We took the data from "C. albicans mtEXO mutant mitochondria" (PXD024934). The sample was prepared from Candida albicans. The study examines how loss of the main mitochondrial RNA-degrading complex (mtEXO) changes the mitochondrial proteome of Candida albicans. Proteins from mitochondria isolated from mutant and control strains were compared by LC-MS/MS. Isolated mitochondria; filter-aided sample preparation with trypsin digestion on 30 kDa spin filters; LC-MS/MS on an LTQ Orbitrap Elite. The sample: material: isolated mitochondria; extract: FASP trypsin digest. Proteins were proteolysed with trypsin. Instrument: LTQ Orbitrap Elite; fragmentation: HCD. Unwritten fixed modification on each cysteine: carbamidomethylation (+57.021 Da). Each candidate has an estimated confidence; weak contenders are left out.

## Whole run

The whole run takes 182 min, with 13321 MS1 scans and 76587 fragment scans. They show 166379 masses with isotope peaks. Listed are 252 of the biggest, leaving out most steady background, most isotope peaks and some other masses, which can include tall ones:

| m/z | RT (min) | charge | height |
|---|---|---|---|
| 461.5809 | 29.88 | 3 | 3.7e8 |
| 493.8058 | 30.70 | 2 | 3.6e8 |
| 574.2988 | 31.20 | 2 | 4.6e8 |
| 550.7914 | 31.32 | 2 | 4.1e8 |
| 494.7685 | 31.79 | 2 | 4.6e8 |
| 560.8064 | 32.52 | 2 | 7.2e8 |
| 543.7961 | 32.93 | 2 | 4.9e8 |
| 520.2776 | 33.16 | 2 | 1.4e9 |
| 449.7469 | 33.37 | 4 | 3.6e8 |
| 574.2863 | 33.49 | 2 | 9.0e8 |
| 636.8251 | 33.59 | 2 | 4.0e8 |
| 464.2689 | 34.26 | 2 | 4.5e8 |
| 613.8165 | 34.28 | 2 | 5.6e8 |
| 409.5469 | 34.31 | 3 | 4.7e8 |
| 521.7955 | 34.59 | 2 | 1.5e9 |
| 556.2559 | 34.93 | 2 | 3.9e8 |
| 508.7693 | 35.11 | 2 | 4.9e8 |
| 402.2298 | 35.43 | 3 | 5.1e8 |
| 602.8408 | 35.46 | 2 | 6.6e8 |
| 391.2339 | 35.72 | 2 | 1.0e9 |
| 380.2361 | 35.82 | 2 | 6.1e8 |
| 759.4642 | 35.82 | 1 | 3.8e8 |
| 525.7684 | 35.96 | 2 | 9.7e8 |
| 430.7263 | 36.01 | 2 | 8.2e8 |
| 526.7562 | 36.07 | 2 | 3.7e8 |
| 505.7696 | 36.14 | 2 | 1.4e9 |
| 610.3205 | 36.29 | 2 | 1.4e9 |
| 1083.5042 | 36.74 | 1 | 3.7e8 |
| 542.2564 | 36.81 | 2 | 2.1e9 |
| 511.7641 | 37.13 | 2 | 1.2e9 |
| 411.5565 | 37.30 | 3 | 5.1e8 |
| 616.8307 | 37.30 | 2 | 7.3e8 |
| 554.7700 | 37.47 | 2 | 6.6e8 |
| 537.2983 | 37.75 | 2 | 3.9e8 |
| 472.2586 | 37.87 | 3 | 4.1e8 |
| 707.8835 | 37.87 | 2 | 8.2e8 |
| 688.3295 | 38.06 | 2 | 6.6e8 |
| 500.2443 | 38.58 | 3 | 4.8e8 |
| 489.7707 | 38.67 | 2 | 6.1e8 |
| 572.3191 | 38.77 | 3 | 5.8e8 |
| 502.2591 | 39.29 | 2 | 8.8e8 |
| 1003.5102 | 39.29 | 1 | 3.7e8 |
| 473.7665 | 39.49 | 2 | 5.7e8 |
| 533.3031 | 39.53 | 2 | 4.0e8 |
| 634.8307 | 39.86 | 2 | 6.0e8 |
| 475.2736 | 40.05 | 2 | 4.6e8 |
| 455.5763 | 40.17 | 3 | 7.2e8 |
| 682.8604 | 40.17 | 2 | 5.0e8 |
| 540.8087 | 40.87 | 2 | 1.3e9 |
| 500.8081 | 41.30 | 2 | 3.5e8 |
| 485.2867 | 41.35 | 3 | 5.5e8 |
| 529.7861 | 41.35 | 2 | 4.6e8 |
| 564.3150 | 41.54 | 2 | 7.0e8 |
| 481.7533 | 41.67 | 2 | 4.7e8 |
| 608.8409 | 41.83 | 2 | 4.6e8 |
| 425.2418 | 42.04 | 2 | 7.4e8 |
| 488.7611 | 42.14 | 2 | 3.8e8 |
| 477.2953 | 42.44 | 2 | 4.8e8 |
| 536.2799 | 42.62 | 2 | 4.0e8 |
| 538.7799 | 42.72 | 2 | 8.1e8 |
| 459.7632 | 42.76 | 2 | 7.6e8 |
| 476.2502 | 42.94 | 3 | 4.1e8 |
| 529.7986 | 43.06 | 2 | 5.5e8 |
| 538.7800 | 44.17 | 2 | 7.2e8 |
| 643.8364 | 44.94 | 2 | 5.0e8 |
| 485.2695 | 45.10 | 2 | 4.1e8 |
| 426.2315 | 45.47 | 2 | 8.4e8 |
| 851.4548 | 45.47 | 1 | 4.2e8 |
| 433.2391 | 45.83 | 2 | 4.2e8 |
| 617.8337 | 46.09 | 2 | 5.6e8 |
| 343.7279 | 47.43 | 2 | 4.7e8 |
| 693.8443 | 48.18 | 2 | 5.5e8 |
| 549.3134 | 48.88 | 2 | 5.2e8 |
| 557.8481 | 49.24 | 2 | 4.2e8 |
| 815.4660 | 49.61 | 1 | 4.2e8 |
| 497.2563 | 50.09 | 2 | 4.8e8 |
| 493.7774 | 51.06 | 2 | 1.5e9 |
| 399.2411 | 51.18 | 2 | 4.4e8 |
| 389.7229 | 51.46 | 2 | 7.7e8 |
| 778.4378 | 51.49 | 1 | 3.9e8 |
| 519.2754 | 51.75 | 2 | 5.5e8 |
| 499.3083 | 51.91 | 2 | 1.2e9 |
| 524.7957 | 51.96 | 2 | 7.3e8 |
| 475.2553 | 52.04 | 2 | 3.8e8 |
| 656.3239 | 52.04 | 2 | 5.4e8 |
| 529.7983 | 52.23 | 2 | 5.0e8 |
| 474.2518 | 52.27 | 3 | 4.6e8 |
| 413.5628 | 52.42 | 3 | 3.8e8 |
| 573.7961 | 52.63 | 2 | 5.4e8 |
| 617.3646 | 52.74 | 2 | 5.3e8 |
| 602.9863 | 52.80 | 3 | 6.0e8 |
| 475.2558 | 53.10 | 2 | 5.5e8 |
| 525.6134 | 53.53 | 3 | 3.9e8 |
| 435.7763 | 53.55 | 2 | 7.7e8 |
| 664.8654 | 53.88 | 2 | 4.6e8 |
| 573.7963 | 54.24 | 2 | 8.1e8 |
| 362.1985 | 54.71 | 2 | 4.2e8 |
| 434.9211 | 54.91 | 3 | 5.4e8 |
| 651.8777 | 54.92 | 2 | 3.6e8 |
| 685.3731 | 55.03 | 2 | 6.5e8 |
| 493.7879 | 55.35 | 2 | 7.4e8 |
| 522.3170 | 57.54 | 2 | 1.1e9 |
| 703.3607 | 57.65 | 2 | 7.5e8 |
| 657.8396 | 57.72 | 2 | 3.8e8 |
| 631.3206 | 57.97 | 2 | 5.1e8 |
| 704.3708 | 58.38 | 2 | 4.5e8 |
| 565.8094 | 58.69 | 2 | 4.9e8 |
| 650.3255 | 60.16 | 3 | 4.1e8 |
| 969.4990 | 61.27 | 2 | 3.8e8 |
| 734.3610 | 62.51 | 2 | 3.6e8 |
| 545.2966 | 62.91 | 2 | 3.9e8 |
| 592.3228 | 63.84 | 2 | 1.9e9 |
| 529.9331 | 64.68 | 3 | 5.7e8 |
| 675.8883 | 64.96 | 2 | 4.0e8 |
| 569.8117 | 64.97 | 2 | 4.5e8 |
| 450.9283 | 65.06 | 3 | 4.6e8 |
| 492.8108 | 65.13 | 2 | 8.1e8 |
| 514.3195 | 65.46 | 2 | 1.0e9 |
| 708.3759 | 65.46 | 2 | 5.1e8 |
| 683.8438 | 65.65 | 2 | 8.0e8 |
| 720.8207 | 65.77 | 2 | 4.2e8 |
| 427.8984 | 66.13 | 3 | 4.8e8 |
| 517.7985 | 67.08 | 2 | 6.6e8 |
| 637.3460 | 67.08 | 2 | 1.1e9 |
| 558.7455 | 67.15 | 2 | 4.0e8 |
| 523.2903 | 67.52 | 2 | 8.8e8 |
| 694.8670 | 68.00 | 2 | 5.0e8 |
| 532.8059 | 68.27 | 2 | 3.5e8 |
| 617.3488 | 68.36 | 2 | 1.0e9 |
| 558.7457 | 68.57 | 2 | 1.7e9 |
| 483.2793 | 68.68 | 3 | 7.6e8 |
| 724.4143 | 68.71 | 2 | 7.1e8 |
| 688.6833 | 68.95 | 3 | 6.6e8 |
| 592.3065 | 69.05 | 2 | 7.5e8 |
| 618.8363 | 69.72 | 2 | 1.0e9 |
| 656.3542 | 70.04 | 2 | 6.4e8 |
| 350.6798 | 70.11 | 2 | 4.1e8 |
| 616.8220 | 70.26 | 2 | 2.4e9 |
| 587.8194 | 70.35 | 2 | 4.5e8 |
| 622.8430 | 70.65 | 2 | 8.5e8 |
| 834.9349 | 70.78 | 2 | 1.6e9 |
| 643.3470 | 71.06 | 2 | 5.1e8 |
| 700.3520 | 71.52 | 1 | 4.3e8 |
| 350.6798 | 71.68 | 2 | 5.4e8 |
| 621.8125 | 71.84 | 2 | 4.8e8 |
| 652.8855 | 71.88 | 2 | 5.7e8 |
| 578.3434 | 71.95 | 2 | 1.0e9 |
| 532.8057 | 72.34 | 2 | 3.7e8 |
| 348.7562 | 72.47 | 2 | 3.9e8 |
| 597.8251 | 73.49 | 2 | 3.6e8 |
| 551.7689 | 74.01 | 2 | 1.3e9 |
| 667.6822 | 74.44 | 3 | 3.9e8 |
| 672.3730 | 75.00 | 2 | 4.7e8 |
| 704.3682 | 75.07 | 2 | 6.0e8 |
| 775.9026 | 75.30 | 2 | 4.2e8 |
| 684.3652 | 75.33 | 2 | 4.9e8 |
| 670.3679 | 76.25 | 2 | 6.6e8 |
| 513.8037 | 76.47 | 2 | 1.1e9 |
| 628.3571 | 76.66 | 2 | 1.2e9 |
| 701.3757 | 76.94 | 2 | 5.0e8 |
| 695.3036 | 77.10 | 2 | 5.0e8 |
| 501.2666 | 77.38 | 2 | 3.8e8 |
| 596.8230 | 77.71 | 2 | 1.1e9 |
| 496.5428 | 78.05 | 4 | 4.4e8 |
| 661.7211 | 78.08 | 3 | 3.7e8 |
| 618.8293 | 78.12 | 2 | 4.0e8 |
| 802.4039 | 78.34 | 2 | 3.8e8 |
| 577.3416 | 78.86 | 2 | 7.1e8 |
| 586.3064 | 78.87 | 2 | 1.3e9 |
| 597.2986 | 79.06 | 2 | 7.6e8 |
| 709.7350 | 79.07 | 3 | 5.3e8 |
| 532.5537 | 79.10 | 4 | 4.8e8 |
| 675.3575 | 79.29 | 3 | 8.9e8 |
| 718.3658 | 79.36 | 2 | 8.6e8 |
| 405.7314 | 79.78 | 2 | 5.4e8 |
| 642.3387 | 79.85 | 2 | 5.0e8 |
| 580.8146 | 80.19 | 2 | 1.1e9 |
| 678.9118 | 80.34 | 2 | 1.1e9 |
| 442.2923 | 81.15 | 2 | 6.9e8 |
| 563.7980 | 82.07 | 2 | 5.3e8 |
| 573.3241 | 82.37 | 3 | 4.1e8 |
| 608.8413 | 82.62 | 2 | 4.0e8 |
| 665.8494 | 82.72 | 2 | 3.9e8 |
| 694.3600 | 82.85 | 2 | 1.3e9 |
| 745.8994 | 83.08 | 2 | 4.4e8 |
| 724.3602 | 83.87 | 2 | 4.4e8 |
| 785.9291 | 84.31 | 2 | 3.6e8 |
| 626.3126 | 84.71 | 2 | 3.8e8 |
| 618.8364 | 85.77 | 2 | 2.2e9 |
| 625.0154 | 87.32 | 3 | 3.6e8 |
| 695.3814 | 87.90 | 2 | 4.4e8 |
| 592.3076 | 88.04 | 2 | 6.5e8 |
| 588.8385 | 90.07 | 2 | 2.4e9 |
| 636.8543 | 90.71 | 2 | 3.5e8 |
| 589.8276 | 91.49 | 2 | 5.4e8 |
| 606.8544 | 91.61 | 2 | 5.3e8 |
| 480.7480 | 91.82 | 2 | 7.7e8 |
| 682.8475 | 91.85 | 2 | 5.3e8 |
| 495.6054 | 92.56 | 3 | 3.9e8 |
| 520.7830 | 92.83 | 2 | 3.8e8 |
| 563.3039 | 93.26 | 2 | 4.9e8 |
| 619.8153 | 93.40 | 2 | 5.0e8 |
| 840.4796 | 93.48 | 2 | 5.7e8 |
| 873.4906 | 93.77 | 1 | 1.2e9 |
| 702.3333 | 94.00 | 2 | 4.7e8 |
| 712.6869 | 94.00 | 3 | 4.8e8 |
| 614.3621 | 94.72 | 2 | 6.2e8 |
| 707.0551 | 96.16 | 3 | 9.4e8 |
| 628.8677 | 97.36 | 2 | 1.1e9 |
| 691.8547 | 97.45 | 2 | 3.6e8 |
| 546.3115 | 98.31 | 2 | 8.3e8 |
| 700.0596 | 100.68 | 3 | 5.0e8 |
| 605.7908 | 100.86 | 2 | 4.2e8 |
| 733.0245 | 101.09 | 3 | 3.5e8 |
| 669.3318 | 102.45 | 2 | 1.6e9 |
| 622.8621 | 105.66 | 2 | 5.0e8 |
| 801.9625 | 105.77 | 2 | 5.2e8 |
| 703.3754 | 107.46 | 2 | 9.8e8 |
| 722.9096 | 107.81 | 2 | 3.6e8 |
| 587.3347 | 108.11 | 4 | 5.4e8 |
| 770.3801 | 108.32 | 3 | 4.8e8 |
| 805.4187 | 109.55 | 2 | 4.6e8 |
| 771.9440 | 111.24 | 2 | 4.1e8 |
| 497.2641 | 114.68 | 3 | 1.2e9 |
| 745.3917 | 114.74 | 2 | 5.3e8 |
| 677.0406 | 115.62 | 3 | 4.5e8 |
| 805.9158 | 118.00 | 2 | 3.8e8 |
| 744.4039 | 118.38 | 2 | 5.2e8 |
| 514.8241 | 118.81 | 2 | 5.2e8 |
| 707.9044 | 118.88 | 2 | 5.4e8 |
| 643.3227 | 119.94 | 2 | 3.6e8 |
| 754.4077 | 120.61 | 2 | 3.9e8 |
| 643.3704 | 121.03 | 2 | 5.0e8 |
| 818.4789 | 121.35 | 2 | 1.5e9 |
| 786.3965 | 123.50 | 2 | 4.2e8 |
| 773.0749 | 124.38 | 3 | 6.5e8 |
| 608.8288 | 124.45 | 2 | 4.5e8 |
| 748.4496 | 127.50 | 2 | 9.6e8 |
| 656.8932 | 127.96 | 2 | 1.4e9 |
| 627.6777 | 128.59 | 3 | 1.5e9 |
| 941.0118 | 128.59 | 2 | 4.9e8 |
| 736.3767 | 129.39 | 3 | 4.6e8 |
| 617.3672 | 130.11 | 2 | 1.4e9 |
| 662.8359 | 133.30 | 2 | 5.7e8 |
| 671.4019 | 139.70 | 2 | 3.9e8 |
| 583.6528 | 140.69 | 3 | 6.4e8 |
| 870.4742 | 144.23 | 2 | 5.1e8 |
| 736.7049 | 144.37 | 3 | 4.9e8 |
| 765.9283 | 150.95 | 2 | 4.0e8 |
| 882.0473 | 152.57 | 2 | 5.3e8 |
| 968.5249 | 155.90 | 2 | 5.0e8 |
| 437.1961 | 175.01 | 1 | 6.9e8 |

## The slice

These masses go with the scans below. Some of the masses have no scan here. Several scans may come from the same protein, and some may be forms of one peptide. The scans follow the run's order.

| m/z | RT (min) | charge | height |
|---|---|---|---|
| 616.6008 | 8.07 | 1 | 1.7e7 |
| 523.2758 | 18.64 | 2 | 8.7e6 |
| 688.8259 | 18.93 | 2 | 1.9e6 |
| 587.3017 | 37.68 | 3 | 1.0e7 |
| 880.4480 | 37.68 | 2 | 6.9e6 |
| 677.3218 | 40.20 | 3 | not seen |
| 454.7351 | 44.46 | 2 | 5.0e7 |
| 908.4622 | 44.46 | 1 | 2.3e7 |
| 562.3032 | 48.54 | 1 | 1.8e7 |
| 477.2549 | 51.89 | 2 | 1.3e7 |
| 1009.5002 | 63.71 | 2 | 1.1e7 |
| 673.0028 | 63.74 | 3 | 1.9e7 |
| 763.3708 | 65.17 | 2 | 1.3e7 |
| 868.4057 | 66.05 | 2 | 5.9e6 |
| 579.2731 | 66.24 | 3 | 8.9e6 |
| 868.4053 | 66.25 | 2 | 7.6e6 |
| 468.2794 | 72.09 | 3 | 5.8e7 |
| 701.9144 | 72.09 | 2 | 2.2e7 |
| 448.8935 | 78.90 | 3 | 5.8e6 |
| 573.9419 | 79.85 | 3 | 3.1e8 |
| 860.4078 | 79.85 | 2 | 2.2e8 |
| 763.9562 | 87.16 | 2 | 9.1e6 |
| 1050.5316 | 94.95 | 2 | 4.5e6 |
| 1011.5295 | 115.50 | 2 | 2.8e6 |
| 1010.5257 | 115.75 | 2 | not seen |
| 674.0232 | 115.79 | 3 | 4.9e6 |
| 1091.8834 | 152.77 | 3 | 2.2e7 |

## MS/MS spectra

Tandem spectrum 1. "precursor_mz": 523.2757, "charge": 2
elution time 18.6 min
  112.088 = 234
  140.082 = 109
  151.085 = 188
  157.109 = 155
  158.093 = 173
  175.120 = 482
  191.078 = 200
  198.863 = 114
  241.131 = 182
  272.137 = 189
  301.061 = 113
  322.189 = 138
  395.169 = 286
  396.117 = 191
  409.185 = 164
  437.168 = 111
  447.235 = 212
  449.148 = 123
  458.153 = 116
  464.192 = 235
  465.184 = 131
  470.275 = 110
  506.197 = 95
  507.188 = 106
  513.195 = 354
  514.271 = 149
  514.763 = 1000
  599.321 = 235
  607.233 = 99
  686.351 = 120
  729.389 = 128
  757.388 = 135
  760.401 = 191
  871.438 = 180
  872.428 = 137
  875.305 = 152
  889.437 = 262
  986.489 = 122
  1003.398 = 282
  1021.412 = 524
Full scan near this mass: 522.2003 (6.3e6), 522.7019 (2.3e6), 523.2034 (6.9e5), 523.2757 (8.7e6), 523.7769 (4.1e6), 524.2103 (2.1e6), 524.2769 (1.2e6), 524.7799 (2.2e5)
Peak assignments:
| m/z | ion |
|---|---|
| 175.120 | y1+ |
| 447.235 | y4+ |
| 760.401 | y7+ |
| 889.437 | y8+ |
| 470.275 | b4+ |
| 599.321 | b5+ |
| 686.351 | b6+ |
| 757.388 | b7+ |
| 871.438 | b8+ |
| 157.109 | y1-H2O+ |
| 158.093 | y1-NH3+ |
| 272.137 | y2-NH3+ |
| 729.389 | a7+ |
| 514.271 | parent-H2O++ |
| 514.763 | parent-NH3++ |
| 112.088 | immonium R-NH3 |
Top hit: REAIESANR (prob. 0.75)

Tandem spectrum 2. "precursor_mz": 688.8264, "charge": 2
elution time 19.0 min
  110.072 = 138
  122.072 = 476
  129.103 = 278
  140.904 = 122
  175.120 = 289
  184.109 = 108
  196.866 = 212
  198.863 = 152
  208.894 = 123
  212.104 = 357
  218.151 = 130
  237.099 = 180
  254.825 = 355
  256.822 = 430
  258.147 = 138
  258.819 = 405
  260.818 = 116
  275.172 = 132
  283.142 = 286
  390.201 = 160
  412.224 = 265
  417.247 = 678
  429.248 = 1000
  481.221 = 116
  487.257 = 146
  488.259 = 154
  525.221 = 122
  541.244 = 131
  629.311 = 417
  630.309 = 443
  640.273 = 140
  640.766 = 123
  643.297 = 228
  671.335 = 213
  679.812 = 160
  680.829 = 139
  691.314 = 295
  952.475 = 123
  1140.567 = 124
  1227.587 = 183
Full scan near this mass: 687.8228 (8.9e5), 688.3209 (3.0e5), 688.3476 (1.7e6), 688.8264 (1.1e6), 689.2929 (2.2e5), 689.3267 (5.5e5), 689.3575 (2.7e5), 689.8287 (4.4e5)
Peak assignments: none made
Top hit: unidentified

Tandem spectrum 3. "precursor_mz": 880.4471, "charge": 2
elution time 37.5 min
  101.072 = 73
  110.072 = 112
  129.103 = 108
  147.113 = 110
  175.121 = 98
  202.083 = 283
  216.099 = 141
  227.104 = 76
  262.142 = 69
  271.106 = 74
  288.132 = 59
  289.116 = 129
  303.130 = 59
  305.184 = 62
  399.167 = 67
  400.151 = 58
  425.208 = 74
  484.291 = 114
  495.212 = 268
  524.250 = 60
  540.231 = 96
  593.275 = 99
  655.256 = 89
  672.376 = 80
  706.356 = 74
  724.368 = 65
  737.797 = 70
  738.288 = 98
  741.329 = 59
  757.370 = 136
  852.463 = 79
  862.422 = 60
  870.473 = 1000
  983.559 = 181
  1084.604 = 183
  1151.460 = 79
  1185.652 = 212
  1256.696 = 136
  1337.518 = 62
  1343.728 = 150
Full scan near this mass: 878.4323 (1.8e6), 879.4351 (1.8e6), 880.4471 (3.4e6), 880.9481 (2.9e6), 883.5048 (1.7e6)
Peak assignments:
| m/z | ion |
|---|---|
| 147.113 | y1+ |
| 484.291 | y4+ |
| 672.376 | y6+ |
| 870.473 | y8+ |
| 983.559 | y9+ |
| 1084.604 | y10+ |
| 1185.652 | y11+ |
| 1256.696 | y12+ |
| 1343.728 | y13+ |
| 202.083 | b2+ |
| 289.116 | b3+ |
| 129.103 | y1-H2O+ |
| 852.463 | y8-H2O+ |
| 271.106 | b3-H2O+ |
| 399.167 | b4-H2O+ |
| 400.151 | b4-NH3+ |
| 216.099 | SQ internal |
| 303.130 | SQS internal |
| 524.250 | PTSTH internal |
| 101.072 | immonium Q |
| 110.072 | immonium H |
Top hit: SNSQSATTIPTSTHSIK (prob. 0.99)
Protein: Uncharacterized protein (CAALFM_C701930CA, Q5AH10)

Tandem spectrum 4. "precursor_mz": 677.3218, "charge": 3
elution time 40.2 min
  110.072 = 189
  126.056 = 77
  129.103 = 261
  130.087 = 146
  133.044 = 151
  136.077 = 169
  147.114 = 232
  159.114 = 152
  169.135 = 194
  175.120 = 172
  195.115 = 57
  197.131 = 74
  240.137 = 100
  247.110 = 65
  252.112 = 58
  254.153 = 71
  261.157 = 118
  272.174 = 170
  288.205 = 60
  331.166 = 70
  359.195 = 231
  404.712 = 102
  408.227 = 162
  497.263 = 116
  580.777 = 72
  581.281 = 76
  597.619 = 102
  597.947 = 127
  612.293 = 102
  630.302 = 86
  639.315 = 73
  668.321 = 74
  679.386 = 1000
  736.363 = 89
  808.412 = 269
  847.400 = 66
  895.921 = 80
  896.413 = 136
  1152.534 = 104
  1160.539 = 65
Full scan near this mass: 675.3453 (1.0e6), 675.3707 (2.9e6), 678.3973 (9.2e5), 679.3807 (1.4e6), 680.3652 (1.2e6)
Peak assignments:
| m/z | ion |
|---|---|
| 175.120 | y1+ |
| 497.263 | y4+ |
| 612.293 | y5+ |
| 808.412 | y7+ |
| 404.712 | y7++ |
| 1152.534 | y10+ |
| 847.400 | y15++ |
| 895.921 | y16++ |
| 597.619 | y16+++ |
| 240.137 | b3+ |
| 110.072 | immonium H |
| 133.044 | immonium C(cam) |
Top hit: AAPPPVSEEPSCPVDHNAR (prob. 0.90)
Protein: Holocytochrome c-type synthase (CYT2, Q5AMR8)

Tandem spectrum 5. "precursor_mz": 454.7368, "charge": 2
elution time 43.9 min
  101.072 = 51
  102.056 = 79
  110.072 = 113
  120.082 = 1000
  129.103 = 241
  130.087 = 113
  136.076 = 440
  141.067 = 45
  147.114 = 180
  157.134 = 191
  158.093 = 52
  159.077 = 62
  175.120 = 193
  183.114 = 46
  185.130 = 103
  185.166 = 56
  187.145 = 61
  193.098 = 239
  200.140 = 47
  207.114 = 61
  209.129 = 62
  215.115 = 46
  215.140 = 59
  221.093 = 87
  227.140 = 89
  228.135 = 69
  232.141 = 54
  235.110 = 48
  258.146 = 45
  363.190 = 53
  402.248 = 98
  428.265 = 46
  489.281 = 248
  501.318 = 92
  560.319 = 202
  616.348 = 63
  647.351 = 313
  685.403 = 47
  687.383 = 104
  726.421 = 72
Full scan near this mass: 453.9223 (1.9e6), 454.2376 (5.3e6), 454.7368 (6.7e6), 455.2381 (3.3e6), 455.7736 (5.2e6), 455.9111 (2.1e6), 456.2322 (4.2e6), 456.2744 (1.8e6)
Peak assignments:
| m/z | ion |
|---|---|
| 175.120 | y1+ |
| 232.141 | y2+ |
| 402.248 | y4+ |
| 489.281 | y5+ |
| 560.319 | y6+ |
| 647.351 | y7+ |
| 158.093 | y1-NH3+ |
| 215.115 | y2-NH3+ |
| 141.067 | SA-H2O internal |
| 159.077 | SA internal |
| 207.114 | FS-CO internal |
| 228.135 | GIG internal |
| 235.110 | FS internal |
| 258.146 | SGI internal |
| 120.082 | immonium F |
Top hit: GGFSASGIGR (prob. 0.99)
Protein: Aldehyde dehydrogenase (NAD(P)(+)) (ALD5, A0A1D8PGT5)

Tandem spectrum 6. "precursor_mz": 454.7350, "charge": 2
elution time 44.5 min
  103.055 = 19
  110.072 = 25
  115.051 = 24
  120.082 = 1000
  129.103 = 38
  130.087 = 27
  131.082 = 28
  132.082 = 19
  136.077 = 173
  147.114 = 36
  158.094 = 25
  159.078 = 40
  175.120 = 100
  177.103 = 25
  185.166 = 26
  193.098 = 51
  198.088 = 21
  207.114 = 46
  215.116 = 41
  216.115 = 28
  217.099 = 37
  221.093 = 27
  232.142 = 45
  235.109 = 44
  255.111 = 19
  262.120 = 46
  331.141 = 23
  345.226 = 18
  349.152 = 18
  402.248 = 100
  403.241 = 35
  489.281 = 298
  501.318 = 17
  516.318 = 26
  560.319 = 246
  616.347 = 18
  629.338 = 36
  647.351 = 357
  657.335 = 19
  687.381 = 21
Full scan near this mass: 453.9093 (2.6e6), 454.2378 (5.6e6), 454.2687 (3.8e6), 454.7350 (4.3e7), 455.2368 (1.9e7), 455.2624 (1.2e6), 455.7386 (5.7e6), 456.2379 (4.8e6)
Same precursor as scan 5. Recurring here: scan 5's y1+, y2+, y4+, y5+, y6+ and y7+.
Peak assignments:
| m/z | ion |
|---|---|
| 175.120 | y1+ |
| 232.142 | y2+ |
| 345.226 | y3+ |
| 402.248 | y4+ |
| 489.281 | y5+ |
| 560.319 | y6+ |
| 647.351 | y7+ |
| 115.051 | b2+ |
| 262.120 | b3+ |
| 349.152 | b4+ |
| 158.094 | y1-NH3+ |
| 215.116 | y2-NH3+ |
| 629.338 | y7-H2O+ |
| 331.141 | b4-H2O+ |
| 131.082 | SA-CO internal |
| 159.078 | SA internal |
| 207.114 | FS-CO internal |
| 217.099 | FS-H2O internal |
| 235.109 | FS internal |
| 120.082 | immonium F |
Top hit: GGFSASGIGR (prob. 0.99)
Protein: Aldehyde dehydrogenase (NAD(P)(+)) (ALD5, A0A1D8PGT5)

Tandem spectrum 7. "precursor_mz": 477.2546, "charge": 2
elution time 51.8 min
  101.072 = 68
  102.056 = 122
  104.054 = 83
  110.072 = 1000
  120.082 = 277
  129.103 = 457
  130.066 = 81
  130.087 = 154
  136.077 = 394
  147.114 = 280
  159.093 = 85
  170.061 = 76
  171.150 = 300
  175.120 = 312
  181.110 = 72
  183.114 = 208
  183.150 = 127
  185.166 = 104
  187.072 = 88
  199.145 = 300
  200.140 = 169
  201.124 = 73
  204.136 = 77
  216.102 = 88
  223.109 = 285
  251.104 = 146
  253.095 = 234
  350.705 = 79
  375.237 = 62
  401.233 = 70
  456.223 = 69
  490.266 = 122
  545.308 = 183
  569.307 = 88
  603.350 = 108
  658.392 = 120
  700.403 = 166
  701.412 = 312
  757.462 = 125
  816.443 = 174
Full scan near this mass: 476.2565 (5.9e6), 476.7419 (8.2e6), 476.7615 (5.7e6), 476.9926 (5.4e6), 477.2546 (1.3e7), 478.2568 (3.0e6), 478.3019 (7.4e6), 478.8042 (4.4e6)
Peak assignments:
| m/z | ion |
|---|---|
| 175.120 | y1+ |
| 701.412 | y5+ |
| 816.443 | y6+ |
| 253.095 | b2+ |
| 110.072 | immonium H |
| 159.093 | immonium W |
Top hit: HDWLINR (prob. 0.95)
Protein: Holocytochrome c-type synthase (CYT2, Q5AMR8)

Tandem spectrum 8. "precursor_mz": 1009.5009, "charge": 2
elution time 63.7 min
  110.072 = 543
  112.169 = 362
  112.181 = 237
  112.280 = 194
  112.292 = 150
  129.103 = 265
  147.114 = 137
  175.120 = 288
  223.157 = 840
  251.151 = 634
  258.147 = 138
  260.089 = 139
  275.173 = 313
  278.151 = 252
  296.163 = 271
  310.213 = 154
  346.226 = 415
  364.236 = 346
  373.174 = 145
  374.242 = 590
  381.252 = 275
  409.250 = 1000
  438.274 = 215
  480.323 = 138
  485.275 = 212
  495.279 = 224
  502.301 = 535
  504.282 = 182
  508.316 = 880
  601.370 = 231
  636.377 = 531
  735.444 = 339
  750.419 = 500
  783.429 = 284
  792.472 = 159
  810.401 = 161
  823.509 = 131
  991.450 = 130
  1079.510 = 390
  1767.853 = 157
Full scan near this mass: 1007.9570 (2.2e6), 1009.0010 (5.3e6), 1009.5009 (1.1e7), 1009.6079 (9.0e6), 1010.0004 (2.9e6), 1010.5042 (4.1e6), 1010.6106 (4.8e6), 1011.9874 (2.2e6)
Peak assignments:
| m/z | ion |
|---|---|
| 147.114 | y1+ |
| 275.173 | y2+ |
| 504.282 | y4+ |
| 1079.510 | y9+ |
| 251.151 | b2+ |
| 364.236 | b3+ |
| 495.279 | b4+ |
| 810.401 | b6+ |
| 129.103 | y1-H2O+ |
| 258.147 | y2-NH3+ |
| 346.226 | b3-H2O+ |
| 223.157 | a2+ |
| 110.072 | immonium H |
Top hit: HILMWEKPYAEDTQQK selected as M+1 (prob. 0.99)
Protein: Holocytochrome c-type synthase (CYT2, Q5AMR8)

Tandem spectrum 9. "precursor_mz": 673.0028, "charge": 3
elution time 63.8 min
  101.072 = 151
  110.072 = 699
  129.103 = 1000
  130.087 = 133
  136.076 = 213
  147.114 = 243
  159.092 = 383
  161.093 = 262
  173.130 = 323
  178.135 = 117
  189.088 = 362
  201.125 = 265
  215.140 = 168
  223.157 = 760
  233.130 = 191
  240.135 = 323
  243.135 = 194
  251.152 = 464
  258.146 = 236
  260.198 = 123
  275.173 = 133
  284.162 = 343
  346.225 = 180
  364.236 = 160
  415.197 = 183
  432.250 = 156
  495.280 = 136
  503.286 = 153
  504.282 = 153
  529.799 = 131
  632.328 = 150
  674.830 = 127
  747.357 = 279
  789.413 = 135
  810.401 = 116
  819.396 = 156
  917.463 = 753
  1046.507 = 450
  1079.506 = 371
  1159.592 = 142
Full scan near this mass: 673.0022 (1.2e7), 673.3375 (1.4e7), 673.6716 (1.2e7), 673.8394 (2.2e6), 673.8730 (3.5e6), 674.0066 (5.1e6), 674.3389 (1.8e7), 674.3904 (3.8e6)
Peak assignments:
| m/z | ion |
|---|---|
| 147.114 | y1+ |
| 275.173 | y2+ |
| 504.282 | y4+ |
| 819.396 | y7+ |
| 1079.506 | y9+ |
| 251.152 | b2+ |
| 364.236 | b3+ |
| 495.280 | b4+ |
| 810.401 | b6+ |
| 129.103 | y1-H2O+ |
| 130.087 | y1-NH3+ |
| 258.146 | y2-NH3+ |
| 346.225 | b3-H2O+ |
| 223.157 | a2+ |
| 101.072 | immonium Q |
| 110.072 | immonium H |
| 136.076 | immonium Y |
| 159.092 | immonium W |
Top hit: HILMWEKPYAEDTQQK (prob. 0.99)
Protein: Holocytochrome c-type synthase (CYT2, Q5AMR8)

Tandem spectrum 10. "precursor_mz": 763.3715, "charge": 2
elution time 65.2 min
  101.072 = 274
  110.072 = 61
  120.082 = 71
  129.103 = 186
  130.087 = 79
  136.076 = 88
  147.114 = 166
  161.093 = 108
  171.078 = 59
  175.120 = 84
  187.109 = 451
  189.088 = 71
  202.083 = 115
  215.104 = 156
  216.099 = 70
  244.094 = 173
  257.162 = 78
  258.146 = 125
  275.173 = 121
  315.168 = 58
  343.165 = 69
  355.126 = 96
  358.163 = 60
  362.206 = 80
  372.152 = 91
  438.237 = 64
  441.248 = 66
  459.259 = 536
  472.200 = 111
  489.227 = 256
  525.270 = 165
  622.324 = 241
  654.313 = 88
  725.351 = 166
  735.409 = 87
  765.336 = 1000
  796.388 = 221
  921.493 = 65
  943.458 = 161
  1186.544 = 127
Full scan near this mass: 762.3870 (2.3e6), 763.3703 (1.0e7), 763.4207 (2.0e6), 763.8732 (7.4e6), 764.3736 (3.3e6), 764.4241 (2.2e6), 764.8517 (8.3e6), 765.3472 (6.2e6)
Peak assignments:
| m/z | ion |
|---|---|
| 147.114 | y1+ |
| 275.173 | y2+ |
| 362.206 | y3+ |
| 459.259 | y4+ |
| 622.324 | y5+ |
| 735.409 | y6+ |
| 921.493 | y7+ |
| 189.088 | b2+ |
| 129.103 | y1-H2O+ |
| 130.087 | y1-NH3+ |
| 257.162 | y2-H2O+ |
| 258.146 | y2-NH3+ |
| 441.248 | y4-H2O+ |
| 171.078 | b2-H2O+ |
| 372.152 | b4-H2O+ |
| 161.093 | a2+ |
| 101.072 | immonium Q |
| 136.076 | immonium Y |
Top hit: TSSNTNWIYPSQK (prob. 0.99)
Protein: Holocytochrome c-type synthase (CYT2, Q5AMR8)

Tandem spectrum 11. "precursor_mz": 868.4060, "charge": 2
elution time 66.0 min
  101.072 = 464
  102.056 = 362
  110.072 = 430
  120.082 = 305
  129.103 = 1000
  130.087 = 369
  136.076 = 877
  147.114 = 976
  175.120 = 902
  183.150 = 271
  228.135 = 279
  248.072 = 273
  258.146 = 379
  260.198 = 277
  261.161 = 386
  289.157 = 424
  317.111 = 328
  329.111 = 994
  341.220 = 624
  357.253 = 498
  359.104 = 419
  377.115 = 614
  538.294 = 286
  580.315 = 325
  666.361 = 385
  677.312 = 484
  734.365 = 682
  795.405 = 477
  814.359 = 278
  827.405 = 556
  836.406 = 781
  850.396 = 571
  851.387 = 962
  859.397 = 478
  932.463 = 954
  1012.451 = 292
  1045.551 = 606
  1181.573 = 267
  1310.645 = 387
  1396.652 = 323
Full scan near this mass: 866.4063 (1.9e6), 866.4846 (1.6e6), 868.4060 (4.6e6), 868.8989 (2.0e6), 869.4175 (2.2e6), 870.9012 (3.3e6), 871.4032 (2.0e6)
Peak assignments:
| m/z | ion |
|---|---|
| 175.120 | y1+ |
| 666.361 | y5+ |
| 795.405 | y6+ |
| 932.463 | y7+ |
| 1045.551 | y8+ |
| 102.056 | a1+ |
| 836.406 | parent-CH4SO++ |
| 859.397 | parent-H2O++ |
| 101.072 | immonium Q |
| 110.072 | immonium H |
| 136.076 | immonium Y |
Top hit: EM[+15.9949]GEEVLHEYTQVR (prob. 0.90)
Protein: Aldehyde dehydrogenase (NAD(P)(+)) (ALD5, A0A1D8PGT5)

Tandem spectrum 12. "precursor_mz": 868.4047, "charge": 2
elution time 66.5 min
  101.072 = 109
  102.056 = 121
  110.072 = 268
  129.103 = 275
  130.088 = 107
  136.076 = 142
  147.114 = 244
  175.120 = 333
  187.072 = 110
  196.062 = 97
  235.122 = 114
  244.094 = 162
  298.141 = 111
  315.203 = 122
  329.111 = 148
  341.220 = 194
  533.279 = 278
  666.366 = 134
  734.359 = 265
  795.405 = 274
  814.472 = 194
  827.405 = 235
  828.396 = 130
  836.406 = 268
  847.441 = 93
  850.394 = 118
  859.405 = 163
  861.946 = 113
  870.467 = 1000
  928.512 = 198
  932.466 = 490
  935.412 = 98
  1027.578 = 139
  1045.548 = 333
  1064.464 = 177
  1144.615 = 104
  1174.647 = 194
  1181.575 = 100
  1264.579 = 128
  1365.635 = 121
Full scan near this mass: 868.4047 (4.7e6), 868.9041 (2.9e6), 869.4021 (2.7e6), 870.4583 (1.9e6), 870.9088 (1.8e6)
Same precursor as scan 11. Recurring here: that scan's y1+, y5+, y6+, y7+ and y8+.
Peak assignments:
| m/z | ion |
|---|---|
| 175.120 | y1+ |
| 666.366 | y5+ |
| 795.405 | y6+ |
| 932.466 | y7+ |
| 1045.548 | y8+ |
| 1144.615 | y9+ |
| 102.056 | a1+ |
| 836.406 | parent-CH4SO++ |
| 859.405 | parent-H2O++ |
| 101.072 | immonium Q |
| 110.072 | immonium H |
| 136.076 | immonium Y |
Top hit: EM[+15.9949]GEEVLHEYTQVR (prob. 0.90)
Protein: Aldehyde dehydrogenase (NAD(P)(+)) (ALD5, A0A1D8PGT5)

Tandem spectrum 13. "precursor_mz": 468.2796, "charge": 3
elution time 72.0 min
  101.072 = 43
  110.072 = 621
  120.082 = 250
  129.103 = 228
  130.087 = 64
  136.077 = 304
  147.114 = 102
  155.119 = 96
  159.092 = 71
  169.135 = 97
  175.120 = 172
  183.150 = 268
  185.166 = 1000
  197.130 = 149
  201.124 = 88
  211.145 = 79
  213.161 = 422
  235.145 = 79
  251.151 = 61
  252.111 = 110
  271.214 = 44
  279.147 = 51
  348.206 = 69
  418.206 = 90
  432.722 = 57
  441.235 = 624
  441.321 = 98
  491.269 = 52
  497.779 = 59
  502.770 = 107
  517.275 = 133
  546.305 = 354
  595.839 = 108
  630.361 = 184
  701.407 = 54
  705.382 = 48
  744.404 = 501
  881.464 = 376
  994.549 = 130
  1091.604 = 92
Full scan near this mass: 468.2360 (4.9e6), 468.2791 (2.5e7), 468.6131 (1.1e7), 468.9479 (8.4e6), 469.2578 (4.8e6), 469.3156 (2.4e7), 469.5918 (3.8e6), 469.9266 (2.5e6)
Peak assignments:
| m/z | ion |
|---|---|
| 175.120 | y1+ |
| 418.206 | y3+ |
| 517.275 | y4+ |
| 630.361 | y5+ |
| 744.404 | y6+ |
| 881.464 | y7+ |
| 441.235 | y7++ |
| 994.549 | y8+ |
| 497.779 | y8++ |
| 1091.604 | y9+ |
| 546.305 | y9++ |
| 595.839 | y10++ |
| 213.161 | b2+ |
| 432.722 | y7-NH3++ |
| 185.166 | a2+ |
| 169.135 | VP-CO internal |
| 183.150 | PI-CO internal |
| 197.130 | VP internal |
| 211.145 | PI internal |
| 251.151 | IH internal |
| 252.111 | HN internal |
| 348.206 | PIH internal |
| 110.072 | immonium H |
Top hit: VIVPIHNLVNER (prob. 0.99)
Protein: Holocytochrome c-type synthase (CYT2, Q5AMR8)

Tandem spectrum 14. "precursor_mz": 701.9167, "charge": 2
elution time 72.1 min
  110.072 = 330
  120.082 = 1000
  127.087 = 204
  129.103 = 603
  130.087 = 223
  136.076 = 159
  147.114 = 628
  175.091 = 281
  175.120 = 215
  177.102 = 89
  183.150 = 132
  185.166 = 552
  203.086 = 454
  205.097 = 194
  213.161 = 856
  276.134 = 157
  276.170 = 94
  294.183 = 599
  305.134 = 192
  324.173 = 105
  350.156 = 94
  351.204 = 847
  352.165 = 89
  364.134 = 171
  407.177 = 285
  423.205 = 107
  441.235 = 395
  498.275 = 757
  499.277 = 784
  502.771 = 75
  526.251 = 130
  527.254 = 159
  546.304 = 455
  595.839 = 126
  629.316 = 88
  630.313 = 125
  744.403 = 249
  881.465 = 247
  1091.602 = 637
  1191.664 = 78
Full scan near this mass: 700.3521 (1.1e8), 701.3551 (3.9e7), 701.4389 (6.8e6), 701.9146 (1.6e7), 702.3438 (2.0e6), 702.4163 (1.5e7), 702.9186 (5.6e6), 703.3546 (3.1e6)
The same neutral mass as scan 13, at another charge and at about the same time. Recurring here: that scan's b2+, y1+, y6+, y7+, y7++, y9+, y9++ and y10++.
Peak assignments:
| m/z | ion |
|---|---|
| 175.120 | y1+ |
| 744.403 | y6+ |
| 881.465 | y7+ |
| 441.235 | y7++ |
| 1091.602 | y9+ |
| 546.304 | y9++ |
| 595.839 | y10++ |
| 213.161 | b2+ |
| 185.166 | a2+ |
| 110.072 | immonium H |
Top hit: VIVPIHNLVNER (prob. 0.90)
Protein: Holocytochrome c-type synthase (CYT2, Q5AMR8)

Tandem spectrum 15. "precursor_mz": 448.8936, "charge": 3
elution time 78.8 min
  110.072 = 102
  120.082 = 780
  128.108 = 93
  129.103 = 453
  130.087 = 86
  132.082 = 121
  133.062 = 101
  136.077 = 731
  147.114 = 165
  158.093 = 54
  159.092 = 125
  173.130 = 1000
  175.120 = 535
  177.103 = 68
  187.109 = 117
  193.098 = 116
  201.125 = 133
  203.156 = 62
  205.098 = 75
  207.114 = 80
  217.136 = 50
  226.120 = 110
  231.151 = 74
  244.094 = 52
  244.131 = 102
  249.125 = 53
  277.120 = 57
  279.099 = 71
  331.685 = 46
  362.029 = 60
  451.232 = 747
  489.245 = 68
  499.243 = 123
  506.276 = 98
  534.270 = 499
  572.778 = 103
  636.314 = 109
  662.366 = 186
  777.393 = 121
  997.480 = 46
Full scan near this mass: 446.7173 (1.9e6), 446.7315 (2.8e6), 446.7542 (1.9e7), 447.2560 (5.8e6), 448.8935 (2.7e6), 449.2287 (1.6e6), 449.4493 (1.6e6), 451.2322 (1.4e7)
Peak assignments:
| m/z | ion |
|---|---|
| 175.120 | y1+ |
| 534.270 | y4+ |
| 662.366 | y5+ |
| 331.685 | y5++ |
| 777.393 | y6+ |
| 997.480 | y8+ |
| 499.243 | y8++ |
| 572.778 | y9++ |
| 201.125 | b2+ |
| 158.093 | y1-NH3+ |
| 173.130 | a2+ |
| 177.103 | FG-CO internal |
| 205.098 | FG internal |
| 244.131 | DK internal |
| 279.099 | YD internal |
| 120.082 | immonium F |
| 136.077 | immonium Y |
Top hit: SIFGYDKPFDR (prob. 0.99)
Protein: Holocytochrome c-type synthase (CYT2, Q5AMR8)

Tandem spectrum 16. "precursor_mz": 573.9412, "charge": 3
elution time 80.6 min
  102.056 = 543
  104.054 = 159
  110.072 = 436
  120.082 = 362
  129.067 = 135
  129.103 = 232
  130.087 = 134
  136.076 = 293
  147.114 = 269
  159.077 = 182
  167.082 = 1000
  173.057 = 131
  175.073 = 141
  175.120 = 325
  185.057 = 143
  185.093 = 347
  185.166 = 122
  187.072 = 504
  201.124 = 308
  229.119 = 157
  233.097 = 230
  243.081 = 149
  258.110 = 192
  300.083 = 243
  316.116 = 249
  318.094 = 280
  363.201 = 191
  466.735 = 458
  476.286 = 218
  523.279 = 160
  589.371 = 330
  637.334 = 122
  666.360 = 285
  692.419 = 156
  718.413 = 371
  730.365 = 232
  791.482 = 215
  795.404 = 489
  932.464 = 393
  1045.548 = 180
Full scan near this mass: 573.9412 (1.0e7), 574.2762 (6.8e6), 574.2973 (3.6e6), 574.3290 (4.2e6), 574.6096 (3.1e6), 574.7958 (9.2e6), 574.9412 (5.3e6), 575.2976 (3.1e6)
Against scan 12, this peptide measures about 15.99 Da lighter. Recurring here: that scan's y1+, y5+, y6+, y7+ and y8+.
Peak assignments:
| m/z | ion |
|---|---|
| 175.120 | y1+ |
| 666.360 | y5+ |
| 795.404 | y6+ |
| 932.464 | y7+ |
| 466.735 | y7++ |
| 1045.548 | y8+ |
| 523.279 | y8++ |
| 637.334 | y10++ |
| 730.365 | y12++ |
| 243.081 | b2-H2O+ |
| 102.056 | a1+ |
| 233.097 | a2+ |
| 159.077 | GE-CO internal |
| 187.072 | GE internal |
| 201.124 | EV-CO internal |
| 229.119 | EV internal |
| 316.116 | GEE internal |
| 104.054 | immonium M |
| 110.072 | immonium H |
| 136.076 | immonium Y |
Top hit: EMGEEVLHEYTQVR (prob. 0.99)
Protein: Aldehyde dehydrogenase (NAD(P)(+)) (ALD5, A0A1D8PGT5)

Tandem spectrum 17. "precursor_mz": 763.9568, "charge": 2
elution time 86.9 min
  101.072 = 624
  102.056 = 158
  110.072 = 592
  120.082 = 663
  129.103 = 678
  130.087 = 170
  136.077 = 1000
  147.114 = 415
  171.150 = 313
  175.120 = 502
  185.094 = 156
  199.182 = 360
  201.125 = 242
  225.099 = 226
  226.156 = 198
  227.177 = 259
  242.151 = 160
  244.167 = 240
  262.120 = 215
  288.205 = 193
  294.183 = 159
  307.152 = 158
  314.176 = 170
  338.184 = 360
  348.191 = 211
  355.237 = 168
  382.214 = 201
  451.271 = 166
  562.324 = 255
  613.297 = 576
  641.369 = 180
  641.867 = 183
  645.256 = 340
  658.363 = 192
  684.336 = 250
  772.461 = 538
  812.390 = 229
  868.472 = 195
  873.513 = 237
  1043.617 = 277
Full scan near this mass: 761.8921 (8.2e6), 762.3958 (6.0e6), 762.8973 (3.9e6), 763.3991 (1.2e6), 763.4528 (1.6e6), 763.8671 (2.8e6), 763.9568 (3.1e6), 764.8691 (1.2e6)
Peak assignments:
| m/z | ion |
|---|---|
| 147.114 | y1+ |
| 348.191 | y3+ |
| 562.324 | y5+ |
| 772.461 | y7+ |
| 873.513 | y8+ |
| 1043.617 | y10+ |
| 227.177 | b2+ |
| 355.237 | b3+ |
| 129.103 | y1-H2O+ |
| 130.087 | y1-NH3+ |
| 641.369 | y12-H2O++ |
| 199.182 | a2+ |
| 101.072 | immonium Q |
| 641.867 | y12-H2O++ M+1 |
Top hit: ILQQGLTPITLNSK selected as M+1 (prob. 0.99)
Protein: Uncharacterized protein (CAALFM_C701930CA, Q5AH10)

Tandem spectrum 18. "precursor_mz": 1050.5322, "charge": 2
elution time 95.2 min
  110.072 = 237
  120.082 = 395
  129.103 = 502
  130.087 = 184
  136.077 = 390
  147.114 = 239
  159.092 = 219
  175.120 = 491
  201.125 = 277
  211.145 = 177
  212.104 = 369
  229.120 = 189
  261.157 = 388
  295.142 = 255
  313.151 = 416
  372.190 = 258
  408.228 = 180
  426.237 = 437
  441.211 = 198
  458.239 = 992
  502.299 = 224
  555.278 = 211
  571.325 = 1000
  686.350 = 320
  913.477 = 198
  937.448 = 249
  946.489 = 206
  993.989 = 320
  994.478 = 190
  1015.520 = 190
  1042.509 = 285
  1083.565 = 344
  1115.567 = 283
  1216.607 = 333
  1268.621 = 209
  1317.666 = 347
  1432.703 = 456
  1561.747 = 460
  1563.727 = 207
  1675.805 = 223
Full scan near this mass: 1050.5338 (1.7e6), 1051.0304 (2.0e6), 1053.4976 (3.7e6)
Peak assignments:
| m/z | ion |
|---|---|
| 175.120 | y1+ |
| 458.239 | y4+ |
| 571.325 | y5+ |
| 686.350 | y6+ |
| 913.477 | y8+ |
| 1115.567 | y10+ |
| 1216.607 | y11+ |
| 1317.666 | y12+ |
| 1432.703 | y13+ |
| 1561.747 | y14+ |
| 993.989 | y18++ |
| 211.145 | b2+ |
| 426.237 | b4+ |
| 441.211 | y4-NH3+ |
| 408.228 | b4-H2O+ |
| 201.125 | ID-CO internal |
| 212.104 | PN internal |
| 229.120 | ID internal |
| 295.142 | PNT-H2O internal |
| 313.151 | PNT internal |
| 555.278 | PNTLE internal |
Top hit: IPNTLEDTTTTNIDLPGER (prob. 0.99)
Protein: Holocytochrome c-type synthase (CYT2, Q5AMR8)

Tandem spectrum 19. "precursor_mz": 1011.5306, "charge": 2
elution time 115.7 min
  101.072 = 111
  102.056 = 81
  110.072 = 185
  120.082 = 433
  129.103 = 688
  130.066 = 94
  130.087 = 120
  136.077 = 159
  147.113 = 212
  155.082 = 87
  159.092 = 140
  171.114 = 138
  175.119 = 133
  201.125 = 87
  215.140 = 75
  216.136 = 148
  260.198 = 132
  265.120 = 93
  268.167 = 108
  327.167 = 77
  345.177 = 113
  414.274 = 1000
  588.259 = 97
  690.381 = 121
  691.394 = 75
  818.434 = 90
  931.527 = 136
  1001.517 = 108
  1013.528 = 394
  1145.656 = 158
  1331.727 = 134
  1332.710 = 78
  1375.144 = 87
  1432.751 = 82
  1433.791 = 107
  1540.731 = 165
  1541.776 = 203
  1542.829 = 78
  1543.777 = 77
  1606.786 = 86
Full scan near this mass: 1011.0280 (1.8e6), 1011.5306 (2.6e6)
Peak assignments:
| m/z | ion |
|---|---|
| 147.113 | y1+ |
| 260.198 | y2+ |
| 414.274 | y4+ |
| 690.381 | y6+ |
| 818.434 | y7+ |
| 931.527 | y8+ |
| 1145.656 | y10+ |
| 1331.727 | y11+ |
| 216.136 | b2+ |
| 345.177 | b3+ |
| 588.259 | b5+ |
| 1606.786 | b13+ |
| 129.103 | y1-H2O+ |
| 130.087 | y1-NH3+ |
| 327.167 | b3-H2O+ |
| 1001.517 | parent-H2O++ |
| 155.082 | PG internal |
| 171.114 | GL internal |
| 215.140 | TI internal |
| 268.167 | PGL internal |
| 101.072 | immonium Q |
| 102.056 | immonium E |
| 120.082 | immonium F |
| 159.092 | immonium W |
Top hit: SKENETWTIIQFEPGLK selected as M+2 (prob. 0.99)
Protein: Uncharacterized protein (CAALFM_C701930CA, Q5AH10)

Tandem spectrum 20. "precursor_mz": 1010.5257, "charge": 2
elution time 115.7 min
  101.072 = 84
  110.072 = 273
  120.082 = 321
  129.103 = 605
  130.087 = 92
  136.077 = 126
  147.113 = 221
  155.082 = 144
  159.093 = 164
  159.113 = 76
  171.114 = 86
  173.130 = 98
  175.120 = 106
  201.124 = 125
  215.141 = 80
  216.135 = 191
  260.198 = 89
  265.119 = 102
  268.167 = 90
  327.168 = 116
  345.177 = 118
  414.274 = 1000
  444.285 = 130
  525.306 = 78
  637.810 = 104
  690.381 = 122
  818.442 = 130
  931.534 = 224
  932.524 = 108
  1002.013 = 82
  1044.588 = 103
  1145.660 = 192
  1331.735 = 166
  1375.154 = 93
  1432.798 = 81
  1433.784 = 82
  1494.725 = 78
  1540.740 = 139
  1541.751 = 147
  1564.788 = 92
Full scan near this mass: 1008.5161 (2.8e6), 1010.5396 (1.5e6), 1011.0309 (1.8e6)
Peak assignments:
| m/z | ion |
|---|---|
| 147.113 | y1+ |
| 260.198 | y2+ |
| 414.274 | y4+ |
| 690.381 | y6+ |
| 818.442 | y7+ |
| 931.534 | y8+ |
| 1145.660 | y10+ |
| 1331.735 | y11+ |
| 1432.798 | y12+ |
| 216.135 | b2+ |
| 345.177 | b3+ |
| 129.103 | y1-H2O+ |
| 130.087 | y1-NH3+ |
| 525.306 | y5-H2O+ |
| 327.168 | b3-H2O+ |
| 1002.013 | parent-NH3++ |
| 155.082 | PG internal |
| 171.114 | GL internal |
| 215.141 | TI internal |
| 268.167 | PGL internal |
| 101.072 | immonium Q |
| 120.082 | immonium F |
| 159.093 | immonium W |
Top hit: SKENETWTIIQFEPGLK (prob. 0.99)
Protein: Uncharacterized protein (CAALFM_C701930CA, Q5AH10)

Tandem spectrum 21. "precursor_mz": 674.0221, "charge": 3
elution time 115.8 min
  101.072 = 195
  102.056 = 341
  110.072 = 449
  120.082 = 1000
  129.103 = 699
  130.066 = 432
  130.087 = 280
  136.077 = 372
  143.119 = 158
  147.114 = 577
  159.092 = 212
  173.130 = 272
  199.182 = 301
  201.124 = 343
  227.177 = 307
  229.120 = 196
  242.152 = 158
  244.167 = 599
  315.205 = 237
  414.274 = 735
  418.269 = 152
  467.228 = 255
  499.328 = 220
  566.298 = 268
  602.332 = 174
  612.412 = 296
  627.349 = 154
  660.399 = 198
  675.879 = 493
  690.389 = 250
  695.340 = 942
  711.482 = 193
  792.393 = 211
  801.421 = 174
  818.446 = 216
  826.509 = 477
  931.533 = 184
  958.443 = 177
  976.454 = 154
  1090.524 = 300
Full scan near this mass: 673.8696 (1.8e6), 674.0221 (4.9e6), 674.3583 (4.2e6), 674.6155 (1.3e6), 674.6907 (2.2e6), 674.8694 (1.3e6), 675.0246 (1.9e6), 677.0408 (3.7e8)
The same neutral mass as scan 20, in a different charge state and at about the same time. The peaks in common include that scan's y1+, y4+, y6+, y7+ and y8+.
Peak assignments:
| m/z | ion |
|---|---|
| 147.114 | y1+ |
| 414.274 | y4+ |
| 690.389 | y6+ |
| 818.446 | y7+ |
| 931.533 | y8+ |
| 976.454 | b8+ |
| 129.103 | y1-H2O+ |
| 130.087 | y1-NH3+ |
| 801.421 | y7-NH3+ |
| 958.443 | b8-H2O+ |
| 101.072 | immonium Q |
| 102.056 | immonium E |
| 120.082 | immonium F |
| 159.092 | immonium W |
Top hit: SKENETWTIIQFEPGLK (prob. 0.90)
Protein: Uncharacterized protein (CAALFM_C701930CA, Q5AH10)

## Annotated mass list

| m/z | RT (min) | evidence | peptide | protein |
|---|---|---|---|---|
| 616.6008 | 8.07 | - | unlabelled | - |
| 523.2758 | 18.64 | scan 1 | REAIESANR (uncertain) | - |
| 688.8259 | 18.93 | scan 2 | unlabelled | - |
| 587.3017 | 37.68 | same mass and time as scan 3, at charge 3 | SNSQSATTIPTSTHSIK | Uncharacterized protein (Q5AH10) |
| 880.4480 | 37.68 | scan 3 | SNSQSATTIPTSTHSIK | Uncharacterized protein (Q5AH10) |
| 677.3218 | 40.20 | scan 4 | AAPPPVSEEPSCPVDHNAR | CYT2 |
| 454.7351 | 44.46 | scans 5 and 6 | GGFSASGIGR | ALD5 |
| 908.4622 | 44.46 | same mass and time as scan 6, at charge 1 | GGFSASGIGR | ALD5 |
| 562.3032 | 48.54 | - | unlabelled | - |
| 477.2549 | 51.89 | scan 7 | HDWLINR | CYT2 |
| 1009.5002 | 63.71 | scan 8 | HILMWEKPYAEDTQQK selected as M+1 | CYT2 |
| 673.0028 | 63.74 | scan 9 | HILMWEKPYAEDTQQK | CYT2 |
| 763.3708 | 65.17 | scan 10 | TSSNTNWIYPSQK | CYT2 |
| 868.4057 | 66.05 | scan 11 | EM[+15.9949]GEEVLHEYTQVR | ALD5 |
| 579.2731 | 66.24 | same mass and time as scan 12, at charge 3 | EM[+15.9949]GEEVLHEYTQVR | ALD5 |
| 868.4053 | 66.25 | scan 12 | EM[+15.9949]GEEVLHEYTQVR | ALD5 |
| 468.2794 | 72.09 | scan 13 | VIVPIHNLVNER | CYT2 |
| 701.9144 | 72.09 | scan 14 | VIVPIHNLVNER | CYT2 |
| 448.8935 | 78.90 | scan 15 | SIFGYDKPFDR | CYT2 |
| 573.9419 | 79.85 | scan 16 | EMGEEVLHEYTQVR | ALD5 |
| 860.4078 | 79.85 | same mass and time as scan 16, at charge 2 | EMGEEVLHEYTQVR | ALD5 |
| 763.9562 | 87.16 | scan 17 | ILQQGLTPITLNSK selected as M+1 | Uncharacterized protein (Q5AH10) |
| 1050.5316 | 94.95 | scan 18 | IPNTLEDTTTTNIDLPGER | CYT2 |
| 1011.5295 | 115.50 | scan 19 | SKENETWTIIQFEPGLK selected as M+2 | Uncharacterized protein (Q5AH10) |
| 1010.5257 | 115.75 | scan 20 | SKENETWTIIQFEPGLK | Uncharacterized protein (Q5AH10) |
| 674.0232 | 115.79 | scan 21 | SKENETWTIIQFEPGLK | Uncharacterized protein (Q5AH10) |
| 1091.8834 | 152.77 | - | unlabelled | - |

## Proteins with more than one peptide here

- Scans 3, 17, 19, 20 and 21: 3 peptides of Uncharacterized protein (CAALFM_C701930CA, Q5AH10). These scans cover residues 10-40 and 104-120 of its 203 residues.
- Scans 4, 7, 8, 9, 10, 13, 14, 15 and 18: 7 peptides of Holocytochrome c-type synthase (CYT2, Q5AMR8). These scans cover residues 33-51, 79-97, 105-117, 137-148, 152-167 and 191-208 of its 251 residues.
- Scans 5, 6, 11, 12 and 16: 2 peptides of Aldehyde dehydrogenase (NAD(P)(+)) (ALD5, A0A1D8PGT5). These scans cover residues 466-489 of its 499 residues.